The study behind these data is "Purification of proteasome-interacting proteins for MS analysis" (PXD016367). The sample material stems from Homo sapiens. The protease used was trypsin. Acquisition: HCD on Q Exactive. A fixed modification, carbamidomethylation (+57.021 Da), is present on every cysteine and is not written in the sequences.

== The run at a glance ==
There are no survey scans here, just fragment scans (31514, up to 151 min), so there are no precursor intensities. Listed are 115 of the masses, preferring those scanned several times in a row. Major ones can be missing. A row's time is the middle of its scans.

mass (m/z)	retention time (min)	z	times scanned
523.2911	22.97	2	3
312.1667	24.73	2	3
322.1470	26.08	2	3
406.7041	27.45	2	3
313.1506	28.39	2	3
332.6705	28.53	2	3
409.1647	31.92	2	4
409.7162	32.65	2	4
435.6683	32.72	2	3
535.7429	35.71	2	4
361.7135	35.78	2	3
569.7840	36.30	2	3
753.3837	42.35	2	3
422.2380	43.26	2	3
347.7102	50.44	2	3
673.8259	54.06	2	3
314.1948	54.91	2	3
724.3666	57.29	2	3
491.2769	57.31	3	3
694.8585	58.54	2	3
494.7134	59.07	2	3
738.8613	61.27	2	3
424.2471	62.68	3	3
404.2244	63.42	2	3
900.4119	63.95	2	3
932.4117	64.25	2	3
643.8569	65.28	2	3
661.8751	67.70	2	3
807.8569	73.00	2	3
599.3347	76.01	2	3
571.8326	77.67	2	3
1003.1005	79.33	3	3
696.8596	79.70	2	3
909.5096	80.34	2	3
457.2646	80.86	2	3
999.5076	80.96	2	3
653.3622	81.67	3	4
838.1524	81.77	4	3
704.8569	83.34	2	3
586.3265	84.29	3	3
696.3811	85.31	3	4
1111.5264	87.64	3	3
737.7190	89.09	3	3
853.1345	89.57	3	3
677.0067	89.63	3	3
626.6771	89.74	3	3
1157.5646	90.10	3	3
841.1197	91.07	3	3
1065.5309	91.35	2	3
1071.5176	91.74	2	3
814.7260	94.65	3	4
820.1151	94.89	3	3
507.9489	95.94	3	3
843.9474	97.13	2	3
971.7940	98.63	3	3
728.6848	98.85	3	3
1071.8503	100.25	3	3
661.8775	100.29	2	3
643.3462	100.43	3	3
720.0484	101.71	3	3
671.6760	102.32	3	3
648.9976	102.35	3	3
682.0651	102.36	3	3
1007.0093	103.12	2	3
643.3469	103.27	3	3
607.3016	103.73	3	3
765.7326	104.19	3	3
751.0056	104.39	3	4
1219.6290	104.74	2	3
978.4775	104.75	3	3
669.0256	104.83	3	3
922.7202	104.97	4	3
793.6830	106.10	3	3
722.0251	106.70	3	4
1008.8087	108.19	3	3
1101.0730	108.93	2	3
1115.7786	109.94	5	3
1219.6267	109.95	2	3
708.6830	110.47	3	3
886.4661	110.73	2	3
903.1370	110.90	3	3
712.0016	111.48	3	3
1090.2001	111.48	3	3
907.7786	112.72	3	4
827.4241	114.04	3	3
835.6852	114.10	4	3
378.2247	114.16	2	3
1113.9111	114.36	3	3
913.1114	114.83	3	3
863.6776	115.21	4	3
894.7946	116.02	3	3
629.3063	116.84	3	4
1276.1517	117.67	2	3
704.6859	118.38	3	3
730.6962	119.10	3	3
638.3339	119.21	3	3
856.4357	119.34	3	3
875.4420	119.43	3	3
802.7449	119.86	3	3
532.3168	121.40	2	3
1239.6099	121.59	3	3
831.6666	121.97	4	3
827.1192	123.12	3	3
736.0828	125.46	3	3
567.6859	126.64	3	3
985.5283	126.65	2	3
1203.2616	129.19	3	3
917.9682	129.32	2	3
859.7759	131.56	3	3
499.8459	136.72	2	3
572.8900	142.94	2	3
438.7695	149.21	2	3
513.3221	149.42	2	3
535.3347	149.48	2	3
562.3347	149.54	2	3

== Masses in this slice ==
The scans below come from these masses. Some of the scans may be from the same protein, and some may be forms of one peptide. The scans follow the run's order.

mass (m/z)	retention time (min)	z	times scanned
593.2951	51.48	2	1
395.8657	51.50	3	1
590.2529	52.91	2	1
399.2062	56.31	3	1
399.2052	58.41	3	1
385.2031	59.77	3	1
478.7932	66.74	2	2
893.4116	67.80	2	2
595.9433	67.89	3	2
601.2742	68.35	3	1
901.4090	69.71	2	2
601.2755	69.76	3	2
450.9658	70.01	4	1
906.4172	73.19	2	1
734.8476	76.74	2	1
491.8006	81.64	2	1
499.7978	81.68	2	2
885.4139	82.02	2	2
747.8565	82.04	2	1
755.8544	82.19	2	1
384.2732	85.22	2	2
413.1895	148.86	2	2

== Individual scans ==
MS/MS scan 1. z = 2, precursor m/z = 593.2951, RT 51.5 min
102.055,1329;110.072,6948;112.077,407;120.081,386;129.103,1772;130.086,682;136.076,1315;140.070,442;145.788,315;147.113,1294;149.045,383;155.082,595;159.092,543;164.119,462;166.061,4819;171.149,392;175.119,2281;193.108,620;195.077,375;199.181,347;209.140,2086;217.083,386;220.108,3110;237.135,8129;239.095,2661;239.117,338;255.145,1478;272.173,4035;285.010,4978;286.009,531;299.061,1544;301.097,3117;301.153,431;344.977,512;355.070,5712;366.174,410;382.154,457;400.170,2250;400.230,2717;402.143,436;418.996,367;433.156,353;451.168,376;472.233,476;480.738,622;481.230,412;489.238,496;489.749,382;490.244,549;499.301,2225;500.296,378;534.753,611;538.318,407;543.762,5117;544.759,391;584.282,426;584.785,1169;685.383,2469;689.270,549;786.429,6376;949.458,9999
Peptide candidates:
  VHM(diox)TWVQPR [0.90]
Explained peaks:
immonium H	110.072
immonium W	159.092
y1	175.119
a2	209.140
b2	237.135
y2-17	255.145
y2	272.173
int(HM(diox))	301.097
b3-18	382.154
b3	400.170
y3	400.230
int(HM(diox)T)	402.143
int(M(diox)TW-18)	433.156
int(M(diox)TW)	451.168
y4	499.301
y8-18(2+)	534.753
y8(2+)	543.762
prec-17(2+)	584.785
y5	685.383
y6	786.429
y7	949.458

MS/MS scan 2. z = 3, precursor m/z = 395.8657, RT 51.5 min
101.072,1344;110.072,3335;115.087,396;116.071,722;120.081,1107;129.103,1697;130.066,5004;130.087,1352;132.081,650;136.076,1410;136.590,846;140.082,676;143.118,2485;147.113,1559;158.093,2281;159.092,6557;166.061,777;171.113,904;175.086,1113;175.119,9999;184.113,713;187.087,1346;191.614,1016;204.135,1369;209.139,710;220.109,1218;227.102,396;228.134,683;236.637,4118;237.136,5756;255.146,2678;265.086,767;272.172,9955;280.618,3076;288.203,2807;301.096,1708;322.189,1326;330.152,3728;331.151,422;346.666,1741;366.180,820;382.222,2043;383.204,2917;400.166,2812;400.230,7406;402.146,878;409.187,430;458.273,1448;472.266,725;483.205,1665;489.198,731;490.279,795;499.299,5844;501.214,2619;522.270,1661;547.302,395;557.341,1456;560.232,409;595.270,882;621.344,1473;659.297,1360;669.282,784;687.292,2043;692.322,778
The same neutral mass as scan 1, in a different charge state and at about the same time. The peaks in common include scan 1's b2, b3, y1, y2, y3 and y4.
Peptide candidates:
  VHM(diox)TWVQPR [0.90]
Explained peaks:
immonium Q	101.072
immonium H	110.072
y2(2+)	136.590
y1-17	158.093
immonium W	159.092
y1	175.119
a2	209.139
int(VQ)	228.134
b2	237.136
y2-17	255.146
int(M(diox)T)	265.086
y2	272.172
int(HM(diox))	301.096
y3-18	382.222
y3-17	383.204
b3	400.166
y3	400.230
int(HM(diox)T)	402.146
b4-18	483.205
y4	499.299
b4	501.214
a5	659.297
b5-18	669.282
b5	687.292

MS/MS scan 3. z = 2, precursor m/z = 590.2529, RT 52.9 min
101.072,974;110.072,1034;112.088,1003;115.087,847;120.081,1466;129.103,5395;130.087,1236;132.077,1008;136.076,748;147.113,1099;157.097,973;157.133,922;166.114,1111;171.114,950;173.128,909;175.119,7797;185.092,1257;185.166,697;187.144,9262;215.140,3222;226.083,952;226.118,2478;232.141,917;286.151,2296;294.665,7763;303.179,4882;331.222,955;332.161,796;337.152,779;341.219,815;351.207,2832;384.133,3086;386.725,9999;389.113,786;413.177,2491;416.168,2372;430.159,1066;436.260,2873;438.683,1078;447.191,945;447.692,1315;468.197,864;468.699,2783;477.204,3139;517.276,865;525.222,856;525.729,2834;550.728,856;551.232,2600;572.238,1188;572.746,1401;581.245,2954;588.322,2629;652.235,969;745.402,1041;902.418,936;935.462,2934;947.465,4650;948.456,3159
Peptide candidates: unknown

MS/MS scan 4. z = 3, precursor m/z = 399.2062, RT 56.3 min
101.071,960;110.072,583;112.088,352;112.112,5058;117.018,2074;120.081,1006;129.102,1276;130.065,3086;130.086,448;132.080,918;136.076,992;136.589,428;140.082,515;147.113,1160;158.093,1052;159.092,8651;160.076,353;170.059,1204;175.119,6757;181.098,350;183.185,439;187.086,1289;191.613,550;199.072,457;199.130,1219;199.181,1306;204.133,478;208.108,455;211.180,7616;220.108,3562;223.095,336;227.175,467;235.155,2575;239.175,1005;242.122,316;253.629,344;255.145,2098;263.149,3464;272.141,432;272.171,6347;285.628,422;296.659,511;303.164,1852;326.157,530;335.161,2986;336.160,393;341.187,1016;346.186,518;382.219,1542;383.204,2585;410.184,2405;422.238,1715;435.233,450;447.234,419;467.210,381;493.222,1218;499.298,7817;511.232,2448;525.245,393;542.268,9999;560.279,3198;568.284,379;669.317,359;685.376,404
Relative to scan 1, this peptide measures about 10.02 Da heavier. Shared peaks include that scan's y1, y2, y4 and y5. Moved by the same mass: that scan's b3 to 410.184.
Peptide candidates:
  (+26)-VHM(ox)TWVQPR [0.90]
Explained peaks:
immonium Q	101.071
immonium H	110.072
immonium R-17	112.088
b2(2+)	132.080
y2(2+)	136.589
y1-17	158.093
immonium W	159.092
y1	175.119
a2	235.155
y2-17	255.145
b2	263.149
y2	272.171
b3-64	346.186
y3-18	382.219
y3-17	383.204
b3	410.184
b4-64	447.234
b4-18	493.222
y4	499.298
b4	511.232
y5	685.376

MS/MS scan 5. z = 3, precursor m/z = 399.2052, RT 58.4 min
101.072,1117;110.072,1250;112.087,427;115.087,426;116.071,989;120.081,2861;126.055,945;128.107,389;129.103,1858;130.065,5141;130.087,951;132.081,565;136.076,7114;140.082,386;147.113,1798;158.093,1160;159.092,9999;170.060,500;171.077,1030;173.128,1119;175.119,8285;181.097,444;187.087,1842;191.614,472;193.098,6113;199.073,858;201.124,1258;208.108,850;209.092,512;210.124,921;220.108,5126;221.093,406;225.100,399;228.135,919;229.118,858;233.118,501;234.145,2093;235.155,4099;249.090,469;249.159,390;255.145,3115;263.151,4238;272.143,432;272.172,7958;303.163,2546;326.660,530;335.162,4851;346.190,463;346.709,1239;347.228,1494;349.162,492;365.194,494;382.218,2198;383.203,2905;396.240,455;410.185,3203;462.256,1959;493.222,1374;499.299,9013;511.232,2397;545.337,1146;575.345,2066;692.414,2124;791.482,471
Same precursor as scan 4, but 2 min later. The peaks in common include that scan's b2, b2(2+), b3, b4, y1, y2 and y4.
Peptide candidates:
  (+26)-VHM(ox)TWVQPR [0.85]
Explained peaks:
immonium Q	101.072
immonium H	110.072
immonium R-17	112.087
b2(2+)	132.081
y1-17	158.093
immonium W	159.092
y1	175.119
int(VQ)	228.135
a2	235.155
int(M(ox)T)	249.090
y2-17	255.145
b2	263.151
y2	272.172
b3-64	346.190
b5(2+)	349.162
y3-18	382.218
y3-17	383.203
b3	410.185
b4-18	493.222
y4	499.299
b4	511.232

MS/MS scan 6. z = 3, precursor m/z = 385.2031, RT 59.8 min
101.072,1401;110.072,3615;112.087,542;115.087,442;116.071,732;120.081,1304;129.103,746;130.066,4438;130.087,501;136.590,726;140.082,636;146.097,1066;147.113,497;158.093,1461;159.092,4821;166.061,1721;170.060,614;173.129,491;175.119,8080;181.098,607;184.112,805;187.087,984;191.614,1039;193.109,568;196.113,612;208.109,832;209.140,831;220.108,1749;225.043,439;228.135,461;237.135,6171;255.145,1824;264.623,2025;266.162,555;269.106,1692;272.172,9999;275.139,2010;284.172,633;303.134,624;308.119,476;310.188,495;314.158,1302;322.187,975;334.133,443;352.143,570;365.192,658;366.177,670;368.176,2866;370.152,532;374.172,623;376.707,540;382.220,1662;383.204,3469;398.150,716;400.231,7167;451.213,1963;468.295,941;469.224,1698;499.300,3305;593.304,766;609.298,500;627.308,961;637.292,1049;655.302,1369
Relative to scan 2, this peptide measures about 31.99 Da lighter. The peaks in common include scan 2's b2, y1, y2, y2(2+), y3 and y4. Shifted by that mass: that scan's b3 to 368.176, b4 to 469.224, b5 to 655.302.
Peptide candidates:
  VHMTWVQPR [0.99]
Explained peaks:
immonium Q	101.072
immonium H	110.072
immonium R-17	112.087
y2(2+)	136.590
y1-17	158.093
immonium W	159.092
y1	175.119
a2	209.140
int(VQ)	228.135
b2	237.135
y2-17	255.145
int(HM)	269.106
y2	272.172
b3	368.176
y3-18	382.220
y3-17	383.204
y3	400.231
b4-18	451.213
b4	469.224
y4	499.300
a5	627.308
b5-18	637.292
b5	655.302

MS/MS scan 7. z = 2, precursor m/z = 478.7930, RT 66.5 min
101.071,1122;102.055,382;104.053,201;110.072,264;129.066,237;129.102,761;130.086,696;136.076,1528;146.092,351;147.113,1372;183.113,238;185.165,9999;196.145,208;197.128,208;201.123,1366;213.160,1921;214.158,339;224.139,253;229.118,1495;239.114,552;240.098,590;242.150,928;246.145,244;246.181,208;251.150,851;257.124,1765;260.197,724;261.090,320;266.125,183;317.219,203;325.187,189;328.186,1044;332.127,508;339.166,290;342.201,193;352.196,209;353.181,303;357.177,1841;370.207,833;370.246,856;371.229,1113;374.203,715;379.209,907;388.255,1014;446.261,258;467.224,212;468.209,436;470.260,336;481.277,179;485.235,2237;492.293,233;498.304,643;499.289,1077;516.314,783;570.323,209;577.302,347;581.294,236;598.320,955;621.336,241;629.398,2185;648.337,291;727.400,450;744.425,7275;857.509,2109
Peptide candidates:
  VLDLQQIK [0.99]
Explained peaks:
immonium Q	101.071
y1-18	129.102
y1-17	130.086
y1	147.113
a2	185.165
int(LD-28)	201.123
b2	213.160
int(LD)	229.118
int(LQ)	242.150
int(QQ)	257.124
y2	260.197
b3	328.186
int(LDL)	342.201
int(DLQ)	357.177
int(LQQ)	370.207
y3-18	370.246
y3-17	371.229
y3	388.255
int(LDLQ)	470.260
int(DLQQ)	485.235
y4-18	498.304
y4-17	499.289
y4	516.314
y5	629.398
y6-17	727.400
y6	744.425
y7	857.509
Looks chimeric with: IHQIEYAMEAVK, charge 3, m/z 477.92; its peaks: y2 246.181, b2 251.150, y3 317.219, b3 379.209, y4 446.261, b4 492.293, y5 577.302, b5 621.336, y6 648.337

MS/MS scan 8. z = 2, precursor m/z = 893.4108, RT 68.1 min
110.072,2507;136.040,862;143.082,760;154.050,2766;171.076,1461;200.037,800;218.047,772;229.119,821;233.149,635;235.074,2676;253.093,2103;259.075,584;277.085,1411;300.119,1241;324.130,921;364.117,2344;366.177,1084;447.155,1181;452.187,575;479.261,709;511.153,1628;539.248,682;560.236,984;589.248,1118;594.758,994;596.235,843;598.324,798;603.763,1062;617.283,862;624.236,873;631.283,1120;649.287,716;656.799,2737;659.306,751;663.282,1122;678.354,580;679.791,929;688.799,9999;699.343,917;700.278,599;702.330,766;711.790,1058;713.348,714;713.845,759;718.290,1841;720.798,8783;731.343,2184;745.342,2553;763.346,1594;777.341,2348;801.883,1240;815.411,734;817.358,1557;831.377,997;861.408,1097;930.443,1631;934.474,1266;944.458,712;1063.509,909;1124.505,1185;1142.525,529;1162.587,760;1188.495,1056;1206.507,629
Peptide candidates:
  SM(ox)EM(ox)LVEHQAHDILT [0.99]
Explained peaks:
immonium H	110.072
b2-64	171.076
y2	233.149
b2	235.074
b3-64	300.119
int(AHD)	324.130
b3	364.117
int(VEH)	366.177
b4-64	447.155
int(QAHD)	452.187
int(LVEH)	479.261
b4	511.153
b5-64	560.236
b10(2+)	594.758
y5	598.324
b5	624.236
b6-64	659.306
b11(2+)	663.282
b12-18(2+)	711.790
b12(2+)	720.798
b13(2+)	777.341
prec-64(2+)	861.408
y8	934.474
y9	1063.509
b10-64	1124.505
y10	1162.587
b10	1188.495

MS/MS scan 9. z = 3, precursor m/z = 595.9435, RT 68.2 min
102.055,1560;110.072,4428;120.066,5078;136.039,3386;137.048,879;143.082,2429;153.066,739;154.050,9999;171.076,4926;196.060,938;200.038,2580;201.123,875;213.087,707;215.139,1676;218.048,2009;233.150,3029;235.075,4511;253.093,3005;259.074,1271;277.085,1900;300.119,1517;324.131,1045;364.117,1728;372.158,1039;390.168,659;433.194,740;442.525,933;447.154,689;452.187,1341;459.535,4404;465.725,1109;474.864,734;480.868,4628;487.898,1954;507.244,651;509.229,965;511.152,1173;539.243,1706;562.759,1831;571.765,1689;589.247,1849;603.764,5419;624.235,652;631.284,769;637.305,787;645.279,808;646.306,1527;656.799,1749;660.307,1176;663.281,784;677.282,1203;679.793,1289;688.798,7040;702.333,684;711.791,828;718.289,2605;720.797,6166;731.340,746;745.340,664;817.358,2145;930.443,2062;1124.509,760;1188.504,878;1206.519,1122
The same neutral mass as scan 8, at another charge and at about the same time. Shared peaks include that scan's b2, b3, b4, b5, b10, b11(2+), b12(2+) and y2.
Peptide candidates:
  SM(ox)EM(ox)LVEHQAHDILT [0.99]
Explained peaks:
y1-18	102.055
immonium H	110.072
y1	120.066
b2-64	171.076
y2-18	215.139
y2	233.150
b2	235.075
b3-64	300.119
int(AHD)	324.131
b3	364.117
int(EM(ox)L-18)	372.158
int(EM(ox)L)	390.168
b4-64	447.154
int(QAHD)	452.187
b4	511.152
b5	624.235
b11(2+)	663.281
b12-18(2+)	711.791
b12(2+)	720.797
b10-64	1124.509
b10	1188.504

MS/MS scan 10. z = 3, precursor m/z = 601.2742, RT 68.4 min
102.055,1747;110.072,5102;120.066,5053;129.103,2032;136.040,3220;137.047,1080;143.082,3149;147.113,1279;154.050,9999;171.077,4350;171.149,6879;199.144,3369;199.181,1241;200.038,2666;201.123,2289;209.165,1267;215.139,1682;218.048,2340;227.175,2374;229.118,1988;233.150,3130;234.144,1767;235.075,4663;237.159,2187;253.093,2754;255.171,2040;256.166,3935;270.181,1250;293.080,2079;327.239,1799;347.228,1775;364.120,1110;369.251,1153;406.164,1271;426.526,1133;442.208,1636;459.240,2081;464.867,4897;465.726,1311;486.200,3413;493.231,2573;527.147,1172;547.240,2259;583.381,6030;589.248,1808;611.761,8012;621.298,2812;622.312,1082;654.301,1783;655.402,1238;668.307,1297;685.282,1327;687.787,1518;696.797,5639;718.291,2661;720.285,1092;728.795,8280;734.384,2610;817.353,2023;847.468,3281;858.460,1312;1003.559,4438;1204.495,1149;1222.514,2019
Relative to scan 9, the neutral mass is about 15.99 Da heavier. Shared peaks include scan 9's b2, b3, y1 and y2. Shifted by that mass, divided by the ion's charge: scan 9's b4 to 527.147, b10 to 1204.495, b12(2+) to 728.795.
Peptide candidates:
  SM(ox)EM(diox)LVEHQAHDILT [0.90]
Explained peaks:
y1-18	102.055
immonium H	110.072
y1	120.066
b2-64	171.077
y2-18	215.139
y2	233.150
b2	235.075
b3	364.120
b4	527.147
b12-17(2+)	720.285
b12(2+)	728.795
b10	1204.495

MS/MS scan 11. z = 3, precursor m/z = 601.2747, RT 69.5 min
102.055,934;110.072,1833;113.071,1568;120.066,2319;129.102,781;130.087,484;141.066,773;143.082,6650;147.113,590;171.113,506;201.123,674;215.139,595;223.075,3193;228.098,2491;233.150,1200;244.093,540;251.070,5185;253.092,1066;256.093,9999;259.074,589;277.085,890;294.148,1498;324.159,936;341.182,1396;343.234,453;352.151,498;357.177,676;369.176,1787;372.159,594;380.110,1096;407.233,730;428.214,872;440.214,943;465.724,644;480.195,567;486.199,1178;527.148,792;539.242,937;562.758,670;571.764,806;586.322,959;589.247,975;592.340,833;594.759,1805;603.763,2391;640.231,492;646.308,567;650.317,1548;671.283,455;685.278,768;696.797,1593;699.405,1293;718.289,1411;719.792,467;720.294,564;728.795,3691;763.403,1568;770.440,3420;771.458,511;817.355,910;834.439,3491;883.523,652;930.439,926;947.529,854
The same precursor as scan 10. A modification may sit on another residue here, which would move the fragments between the two sites. The peaks in common include that scan's b4, b12(2+), y1 and y2.
Peptide candidates:
  SM(diox)EM(ox)LVEHQAHDILT [0.90]
Explained peaks:
y1-18	102.055
immonium H	110.072
y1	120.066
y2-18	215.139
a2	223.075
y2	233.150
b2	251.070
b3	380.110
b4	527.148
b5	640.231
b11(2+)	671.283
b12-18(2+)	719.792
b12-18(2+) isotope	720.294
b12(2+)	728.795

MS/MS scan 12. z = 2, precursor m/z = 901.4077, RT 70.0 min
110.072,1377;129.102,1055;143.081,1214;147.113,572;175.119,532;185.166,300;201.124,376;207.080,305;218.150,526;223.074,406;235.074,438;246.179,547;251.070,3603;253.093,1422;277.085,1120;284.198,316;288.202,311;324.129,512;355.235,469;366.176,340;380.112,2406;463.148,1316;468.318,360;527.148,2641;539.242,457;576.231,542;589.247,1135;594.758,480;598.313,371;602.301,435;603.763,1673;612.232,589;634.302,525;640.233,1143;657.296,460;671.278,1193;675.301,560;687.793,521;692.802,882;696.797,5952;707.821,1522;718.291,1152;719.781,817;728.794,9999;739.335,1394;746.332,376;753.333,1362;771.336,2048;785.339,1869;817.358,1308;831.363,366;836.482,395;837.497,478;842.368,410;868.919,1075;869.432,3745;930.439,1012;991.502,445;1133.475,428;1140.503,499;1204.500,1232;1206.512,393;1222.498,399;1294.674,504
The same neutral mass as scan 10, in a different charge state, but 2 min later. A modification may sit on another residue here, which would move the fragments between the two sites. The peaks in common include that scan's b4, b10 and b12(2+).
Peptide candidates:
  SM(diox)EM(ox)LVEHQAHDILT [0.90]
Explained peaks:
immonium H	110.072
a2	223.074
b2	251.070
int(AHD)	324.129
int(VEH)	366.176
b3	380.112
b4-64	463.148
b4	527.148
b5-64	576.231
y5	598.313
b5	640.233
b11(2+)	671.278
b6-64	675.301
b12(2+)	728.794
b13(2+)	785.339
b10-64	1140.503
b10	1204.500

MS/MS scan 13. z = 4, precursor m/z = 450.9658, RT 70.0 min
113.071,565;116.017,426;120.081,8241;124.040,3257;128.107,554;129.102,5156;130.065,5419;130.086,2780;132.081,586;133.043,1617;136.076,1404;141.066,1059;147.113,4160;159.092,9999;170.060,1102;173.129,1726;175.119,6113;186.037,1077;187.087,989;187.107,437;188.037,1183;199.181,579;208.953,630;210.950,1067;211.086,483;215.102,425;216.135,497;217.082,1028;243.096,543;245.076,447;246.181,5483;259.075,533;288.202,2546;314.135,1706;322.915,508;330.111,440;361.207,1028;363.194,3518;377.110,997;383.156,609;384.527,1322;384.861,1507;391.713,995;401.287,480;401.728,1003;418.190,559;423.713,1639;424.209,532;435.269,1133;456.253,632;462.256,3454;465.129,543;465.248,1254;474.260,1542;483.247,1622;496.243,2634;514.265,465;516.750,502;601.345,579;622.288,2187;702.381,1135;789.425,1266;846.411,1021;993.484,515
Peptide candidates:
  GM(ox)KDRLEFWCTDVK [0.99]
Explained peaks:
immonium F	120.081
y1-18	129.102
y1-17	130.086
immonium C(cam)	133.043
b2-64	141.066
y1	147.113
immonium W	159.092
y2	246.181
y3	361.207
int(CTD)	377.110
b7(2+)	423.713
y4	462.256
int(DRLE)	514.265
y5	622.288
b7	846.411
b8	993.484

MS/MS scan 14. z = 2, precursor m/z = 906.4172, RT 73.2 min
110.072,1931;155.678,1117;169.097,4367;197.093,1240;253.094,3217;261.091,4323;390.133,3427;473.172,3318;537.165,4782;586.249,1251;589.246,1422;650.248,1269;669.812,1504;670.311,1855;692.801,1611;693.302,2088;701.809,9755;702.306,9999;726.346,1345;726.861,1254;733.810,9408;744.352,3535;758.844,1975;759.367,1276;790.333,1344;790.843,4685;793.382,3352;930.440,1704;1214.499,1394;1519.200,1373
Relative to scan 9, this peptide measures about 26.01 Da heavier. Moved by the same mass: that scan's b2 to 261.091, b3 to 390.133, b4 to 537.165, b5 to 650.248, b10 to 1214.499.
Peptide candidates:
  (ac)-SMEM(ox)LVEHQAHDILT [0.80]
Explained peaks:
immonium H	110.072
b2	261.091
b3	390.133
b4	537.165
b5-64	586.249
b5	650.248
b12(2+)	733.810
b13(2+)	790.333
b10	1214.499

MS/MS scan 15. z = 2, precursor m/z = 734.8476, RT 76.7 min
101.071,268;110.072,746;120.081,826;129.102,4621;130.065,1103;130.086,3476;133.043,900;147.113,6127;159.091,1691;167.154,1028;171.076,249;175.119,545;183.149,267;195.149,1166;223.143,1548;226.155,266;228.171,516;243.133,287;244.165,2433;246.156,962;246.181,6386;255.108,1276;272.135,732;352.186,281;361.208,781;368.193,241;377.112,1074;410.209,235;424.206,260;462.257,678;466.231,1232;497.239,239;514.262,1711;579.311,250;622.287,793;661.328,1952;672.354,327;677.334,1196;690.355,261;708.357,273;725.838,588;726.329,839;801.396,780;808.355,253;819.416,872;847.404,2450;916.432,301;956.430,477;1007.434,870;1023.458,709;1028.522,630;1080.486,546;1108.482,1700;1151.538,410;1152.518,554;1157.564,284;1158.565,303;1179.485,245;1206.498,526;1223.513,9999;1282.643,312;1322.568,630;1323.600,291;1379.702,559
Against scan 13, the neutral mass is about 332.15 Da lighter. The peaks in common include that scan's y1, y2, y3, y4 and y5. Shifted by that mass: scan 13's b7 to 514.262 (b4 here), b8 to 661.328 (b5 here).
Peptide candidates:
  DRLEFWCTDVK [0.99]
Explained peaks:
immonium F	120.081
y1-18	129.102
y1-17	130.086
immonium C(cam)	133.043
y1	147.113
immonium W	159.091
y2-18	228.171
int(LE)	243.133
y2	246.181
b2-17	255.108
b2	272.135
y3	361.208
b3-17	368.193
int(CTD)	377.112
b6(2+)	424.206
y4	462.257
b4-17	497.239
b4	514.262
y5	622.287
b5	661.328
y10(2+)	677.334
prec-18(2+)	725.838
prec-17(2+)	726.329
y6	808.355
a6	819.416
b6	847.404
b7	1007.434
a8	1080.486
b8	1108.482
b9-17	1206.498
b9	1223.513
b10	1322.568

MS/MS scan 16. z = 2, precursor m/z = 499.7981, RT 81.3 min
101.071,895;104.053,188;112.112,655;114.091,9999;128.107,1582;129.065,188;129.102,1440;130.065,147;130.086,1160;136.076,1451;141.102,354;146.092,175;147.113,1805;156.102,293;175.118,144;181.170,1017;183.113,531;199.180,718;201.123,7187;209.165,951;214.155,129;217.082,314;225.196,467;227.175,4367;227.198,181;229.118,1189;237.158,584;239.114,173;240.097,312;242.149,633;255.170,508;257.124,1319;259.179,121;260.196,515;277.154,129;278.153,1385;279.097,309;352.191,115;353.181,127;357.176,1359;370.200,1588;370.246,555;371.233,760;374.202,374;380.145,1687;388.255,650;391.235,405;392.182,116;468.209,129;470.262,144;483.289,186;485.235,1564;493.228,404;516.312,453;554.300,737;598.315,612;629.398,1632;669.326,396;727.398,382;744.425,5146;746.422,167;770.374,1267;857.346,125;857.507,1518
Compared with scan 7, the neutral mass is about 42.01 Da heavier. The peaks in common include that scan's y1, y2, y3, y4, y5, y6 and y7. Moved by the same mass: scan 7's b2 to 255.170, b3 to 370.200.
Peptide candidates:
  (ac)-VLDLQQIK [0.85]
Explained peaks:
immonium Q	101.071
a1	114.091
y1-18	129.102
y1-17	130.086
y1	147.113
int(LD-28)	201.123
int(LQ-28)	214.155
a2	227.175
int(LD)	229.118
b2-18	237.158
int(LQ)	242.149
b2	255.170
int(QQ)	257.124
y2	260.196
b3-18	352.191
int(DLQ)	357.176
b3	370.200
y3-18	370.246
y3-17	371.233
y3	388.255
int(LDLQ)	470.262
b4	483.289
int(DLQQ)	485.235
y4	516.312
y5	629.398
y6-17	727.398
y6	744.425
y7	857.507

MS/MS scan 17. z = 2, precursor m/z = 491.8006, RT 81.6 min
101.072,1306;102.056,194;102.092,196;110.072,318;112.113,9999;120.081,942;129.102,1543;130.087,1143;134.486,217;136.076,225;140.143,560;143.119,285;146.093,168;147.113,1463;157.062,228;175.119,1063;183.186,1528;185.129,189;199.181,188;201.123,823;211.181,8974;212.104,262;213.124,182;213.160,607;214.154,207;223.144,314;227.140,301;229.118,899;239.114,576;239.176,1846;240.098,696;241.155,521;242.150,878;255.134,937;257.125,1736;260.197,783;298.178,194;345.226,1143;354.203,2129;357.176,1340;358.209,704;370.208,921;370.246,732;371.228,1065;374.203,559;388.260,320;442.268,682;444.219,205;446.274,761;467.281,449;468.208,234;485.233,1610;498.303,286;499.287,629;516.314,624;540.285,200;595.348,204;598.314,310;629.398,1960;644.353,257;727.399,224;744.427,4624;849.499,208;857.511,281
Relative to scan 7, this peptide measures about 26.02 Da heavier. Shared peaks include that scan's y1, y2, y3, y4, y5, y6 and y7. Moved by the same mass: that scan's b2 to 239.176, b3 to 354.203.
Peptide candidates:
  (+26)-VLDLQQIK [0.85]
Explained peaks:
immonium Q	101.072
y1-18	129.102
y1-17	130.087
y1	147.113
int(LD-28)	201.123
a2	211.181
int(LQ-28)	214.154
int(LD)	229.118
b2	239.176
int(LQ)	242.150
int(QQ)	257.125
y2	260.197
b3	354.203
int(DLQ)	357.176
int(LQQ)	370.208
y3-18	370.246
y3-17	371.228
y3	388.260
b4	467.281
int(DLQQ)	485.233
y4-18	498.303
y4-17	499.287
y4	516.314
b5	595.348
y5	629.398
y6-17	727.399
y6	744.427
y7	857.511

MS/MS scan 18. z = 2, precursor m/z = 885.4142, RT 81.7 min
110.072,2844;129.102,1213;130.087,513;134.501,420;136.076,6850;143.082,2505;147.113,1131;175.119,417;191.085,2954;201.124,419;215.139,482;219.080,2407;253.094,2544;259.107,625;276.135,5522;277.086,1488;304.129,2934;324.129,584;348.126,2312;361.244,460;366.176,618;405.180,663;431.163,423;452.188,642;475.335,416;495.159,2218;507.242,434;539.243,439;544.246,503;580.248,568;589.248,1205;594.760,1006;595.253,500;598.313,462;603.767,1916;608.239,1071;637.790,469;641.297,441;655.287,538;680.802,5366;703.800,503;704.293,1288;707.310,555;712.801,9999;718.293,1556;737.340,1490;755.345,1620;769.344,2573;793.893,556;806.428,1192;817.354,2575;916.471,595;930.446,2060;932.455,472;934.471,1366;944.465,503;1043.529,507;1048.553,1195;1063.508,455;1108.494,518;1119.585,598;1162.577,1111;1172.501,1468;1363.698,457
Against scan 8, this peptide measures about 15.99 Da lighter. Shared peaks include that scan's y5, y8, y9 and y10. Shifted by that mass: that scan's b2 to 219.080, b3 to 348.126, b4 to 495.159, b5 to 608.239, b10 to 1172.501.
Peptide candidates:
  SMEM(ox)LVEHQAHDILT [0.99]
Explained peaks:
immonium H	110.072
a2	191.085
y2-18	215.139
b2	219.080
int(AHD)	324.129
b3	348.126
int(VEH)	366.176
b4-64	431.163
int(QAHD)	452.188
b4	495.159
b5-64	544.246
a5	580.248
y5	598.313
b5	608.239
b11(2+)	655.287
b12-18(2+)	703.800
b12-17(2+)	704.293
b6	707.310
b12(2+)	712.801
b13(2+)	769.344
y8-18	916.471
y8	934.471
y9	1063.508
y10	1162.577
b10	1172.501

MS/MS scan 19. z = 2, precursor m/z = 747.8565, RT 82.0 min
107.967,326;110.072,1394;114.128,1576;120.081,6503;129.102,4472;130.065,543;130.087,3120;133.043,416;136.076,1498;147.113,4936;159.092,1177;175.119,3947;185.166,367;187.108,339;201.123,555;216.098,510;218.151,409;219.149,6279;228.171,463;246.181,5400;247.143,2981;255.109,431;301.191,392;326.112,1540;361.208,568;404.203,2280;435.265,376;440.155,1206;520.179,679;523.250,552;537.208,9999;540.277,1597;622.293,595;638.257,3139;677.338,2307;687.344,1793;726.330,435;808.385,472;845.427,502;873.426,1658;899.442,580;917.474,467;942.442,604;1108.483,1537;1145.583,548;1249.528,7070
Peptide candidates:
  (+26)-DRLEFWCTDVK [0.30]
Explained peaks:
immonium F	120.081
y1-18	129.102
y1-17	130.087
immonium C(cam)	133.043
y1	147.113
immonium W	159.092
y2-18	228.171
y2	246.181
y3	361.208
b4-17	523.250
b4	540.277
y10(2+)	677.338
b5	687.344
a6	845.427
b6	873.426
b9	1249.528

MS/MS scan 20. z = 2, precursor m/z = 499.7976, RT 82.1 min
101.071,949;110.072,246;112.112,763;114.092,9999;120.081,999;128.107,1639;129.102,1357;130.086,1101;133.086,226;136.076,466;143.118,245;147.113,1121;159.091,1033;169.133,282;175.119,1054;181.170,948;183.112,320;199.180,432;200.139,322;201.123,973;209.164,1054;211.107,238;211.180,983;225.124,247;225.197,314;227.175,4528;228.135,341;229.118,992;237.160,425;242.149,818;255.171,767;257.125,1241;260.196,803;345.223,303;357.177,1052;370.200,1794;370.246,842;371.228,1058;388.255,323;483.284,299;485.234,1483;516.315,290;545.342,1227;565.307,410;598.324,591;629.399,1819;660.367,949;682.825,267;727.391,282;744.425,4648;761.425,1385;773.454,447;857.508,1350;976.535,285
The same precursor as scan 16. Shared peaks include scan 16's b4, y1, y2, y3, y4, y5, y6 and y7.
Peptide candidates:
  (ac)-VLDLQQIK [0.85]
Explained peaks:
immonium Q	101.071
a1	114.092
y1-18	129.102
y1-17	130.086
y1	147.113
int(LD-28)	201.123
a2	227.175
int(LD)	229.118
b2-18	237.160
int(LQ)	242.149
b2	255.171
int(QQ)	257.125
y2	260.196
int(DLQ)	357.177
b3	370.200
y3-18	370.246
y3-17	371.228
y3	388.255
b4	483.284
int(DLQQ)	485.234
y4	516.315
y5	629.399
y6-17	727.391
y6	744.425
y7	857.508

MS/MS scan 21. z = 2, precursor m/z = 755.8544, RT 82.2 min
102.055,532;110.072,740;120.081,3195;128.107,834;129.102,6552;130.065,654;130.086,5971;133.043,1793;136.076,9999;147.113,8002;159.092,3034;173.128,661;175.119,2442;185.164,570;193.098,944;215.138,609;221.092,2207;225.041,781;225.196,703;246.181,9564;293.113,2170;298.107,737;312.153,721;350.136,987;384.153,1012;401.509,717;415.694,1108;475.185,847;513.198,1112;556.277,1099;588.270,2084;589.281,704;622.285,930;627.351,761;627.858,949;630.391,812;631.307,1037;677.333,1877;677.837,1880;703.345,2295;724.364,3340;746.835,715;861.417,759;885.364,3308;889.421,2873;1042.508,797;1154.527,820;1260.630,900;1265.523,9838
Compared with scan 15, this peptide measures about 42.01 Da heavier. Recurring here: that scan's y1, y2, y5 and y10(2+). Shifted by that mass: scan 15's b4 to 556.277, b5 to 703.345, b6 to 889.421, b9 to 1265.523.
Peptide candidates:
  (ac)-DRLEFWCTDVK [0.65]
Explained peaks:
immonium E	102.055
immonium F	120.081
y1-18	129.102
y1-17	130.086
immonium C(cam)	133.043
y1	147.113
immonium W	159.092
y2	246.181
b4	556.277
y5	622.285
y10(2+)	677.333
y10(2+) isotope	677.837
b5	703.345
b6	889.421
b9	1265.523

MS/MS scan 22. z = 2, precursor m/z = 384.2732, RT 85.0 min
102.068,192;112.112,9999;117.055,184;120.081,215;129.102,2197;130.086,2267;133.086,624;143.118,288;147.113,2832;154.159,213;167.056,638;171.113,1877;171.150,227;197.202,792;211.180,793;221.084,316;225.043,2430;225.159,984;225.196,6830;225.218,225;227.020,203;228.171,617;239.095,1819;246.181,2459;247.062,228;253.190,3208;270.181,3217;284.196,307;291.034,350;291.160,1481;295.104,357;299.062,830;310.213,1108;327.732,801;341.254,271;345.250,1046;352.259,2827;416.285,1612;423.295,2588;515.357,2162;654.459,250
Peptide candidates:
  IIPVVVK [0.50]
Explained peaks:
y1-18	129.102
y1-17	130.086
y1	147.113
y2-18	228.171
y2	246.181
y6(2+)	327.732
y3	345.250
b4	423.295
y6	654.459

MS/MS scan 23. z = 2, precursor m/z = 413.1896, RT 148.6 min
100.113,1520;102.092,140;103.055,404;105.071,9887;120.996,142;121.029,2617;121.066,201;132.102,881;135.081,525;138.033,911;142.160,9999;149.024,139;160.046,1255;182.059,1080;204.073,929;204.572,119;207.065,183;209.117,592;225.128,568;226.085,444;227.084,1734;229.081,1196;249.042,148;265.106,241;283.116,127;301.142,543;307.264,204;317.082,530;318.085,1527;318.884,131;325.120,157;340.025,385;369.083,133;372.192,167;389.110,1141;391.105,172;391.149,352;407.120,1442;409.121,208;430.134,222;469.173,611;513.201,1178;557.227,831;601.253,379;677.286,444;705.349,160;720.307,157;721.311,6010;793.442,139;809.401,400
Peptide candidates: none found

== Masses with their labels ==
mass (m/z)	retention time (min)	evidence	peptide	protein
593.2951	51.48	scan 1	VHM(diox)TWVQPR	PSMD13
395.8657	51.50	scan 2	VHM(diox)TWVQPR	PSMD13
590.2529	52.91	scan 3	unlabelled	-
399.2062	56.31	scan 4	(+26)-VHM(ox)TWVQPR	PSMD13
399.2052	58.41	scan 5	(+26)-VHM(ox)TWVQPR	PSMD13
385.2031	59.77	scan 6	VHMTWVQPR	PSMD13
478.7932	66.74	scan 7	VLDLQQIK	PSMD13
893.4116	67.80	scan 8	SM(ox)EM(ox)LVEHQAHDILT	PSMD13
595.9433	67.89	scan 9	SM(ox)EM(ox)LVEHQAHDILT	PSMD13
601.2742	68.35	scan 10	SM(ox)EM(diox)LVEHQAHDILT	PSMD13
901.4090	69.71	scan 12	SM(diox)EM(ox)LVEHQAHDILT	PSMD13
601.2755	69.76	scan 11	SM(diox)EM(ox)LVEHQAHDILT	PSMD13
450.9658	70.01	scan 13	GM(ox)KDRLEFWCTDVK	PSMD13
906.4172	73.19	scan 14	(ac)-SMEM(ox)LVEHQAHDILT (uncertain)	PSMD13, if the peptide is right
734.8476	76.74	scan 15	DRLEFWCTDVK	PSMD13
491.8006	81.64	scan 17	(+26)-VLDLQQIK	PSMD13
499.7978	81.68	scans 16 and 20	(ac)-VLDLQQIK	PSMD13
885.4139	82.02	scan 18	SMEM(ox)LVEHQAHDILT	PSMD13
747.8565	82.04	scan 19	(+26)-DRLEFWCTDVK (only a guess)	PSMD13, if the peptide is right
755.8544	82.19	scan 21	(ac)-DRLEFWCTDVK (uncertain)	PSMD13, if the peptide is right
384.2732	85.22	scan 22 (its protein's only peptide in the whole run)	IIPVVVK (only a guess)	SCYL1, if the peptide is right (rests on one peptide)
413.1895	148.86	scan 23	unlabelled	-

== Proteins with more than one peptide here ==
- Scans 1, 2, 4, 5, 6, 7, 8, 9, 10, 11, 12, 13, 15, 16, 17, 18 and 20: 5 peptides of 26S proteasome non-ATPase regulatory subunit 13 (PSMD13, Q9UNM6). These scans cover residues 331-376 of its 376 residues. Scans 14, 19 and 21 may belong here too.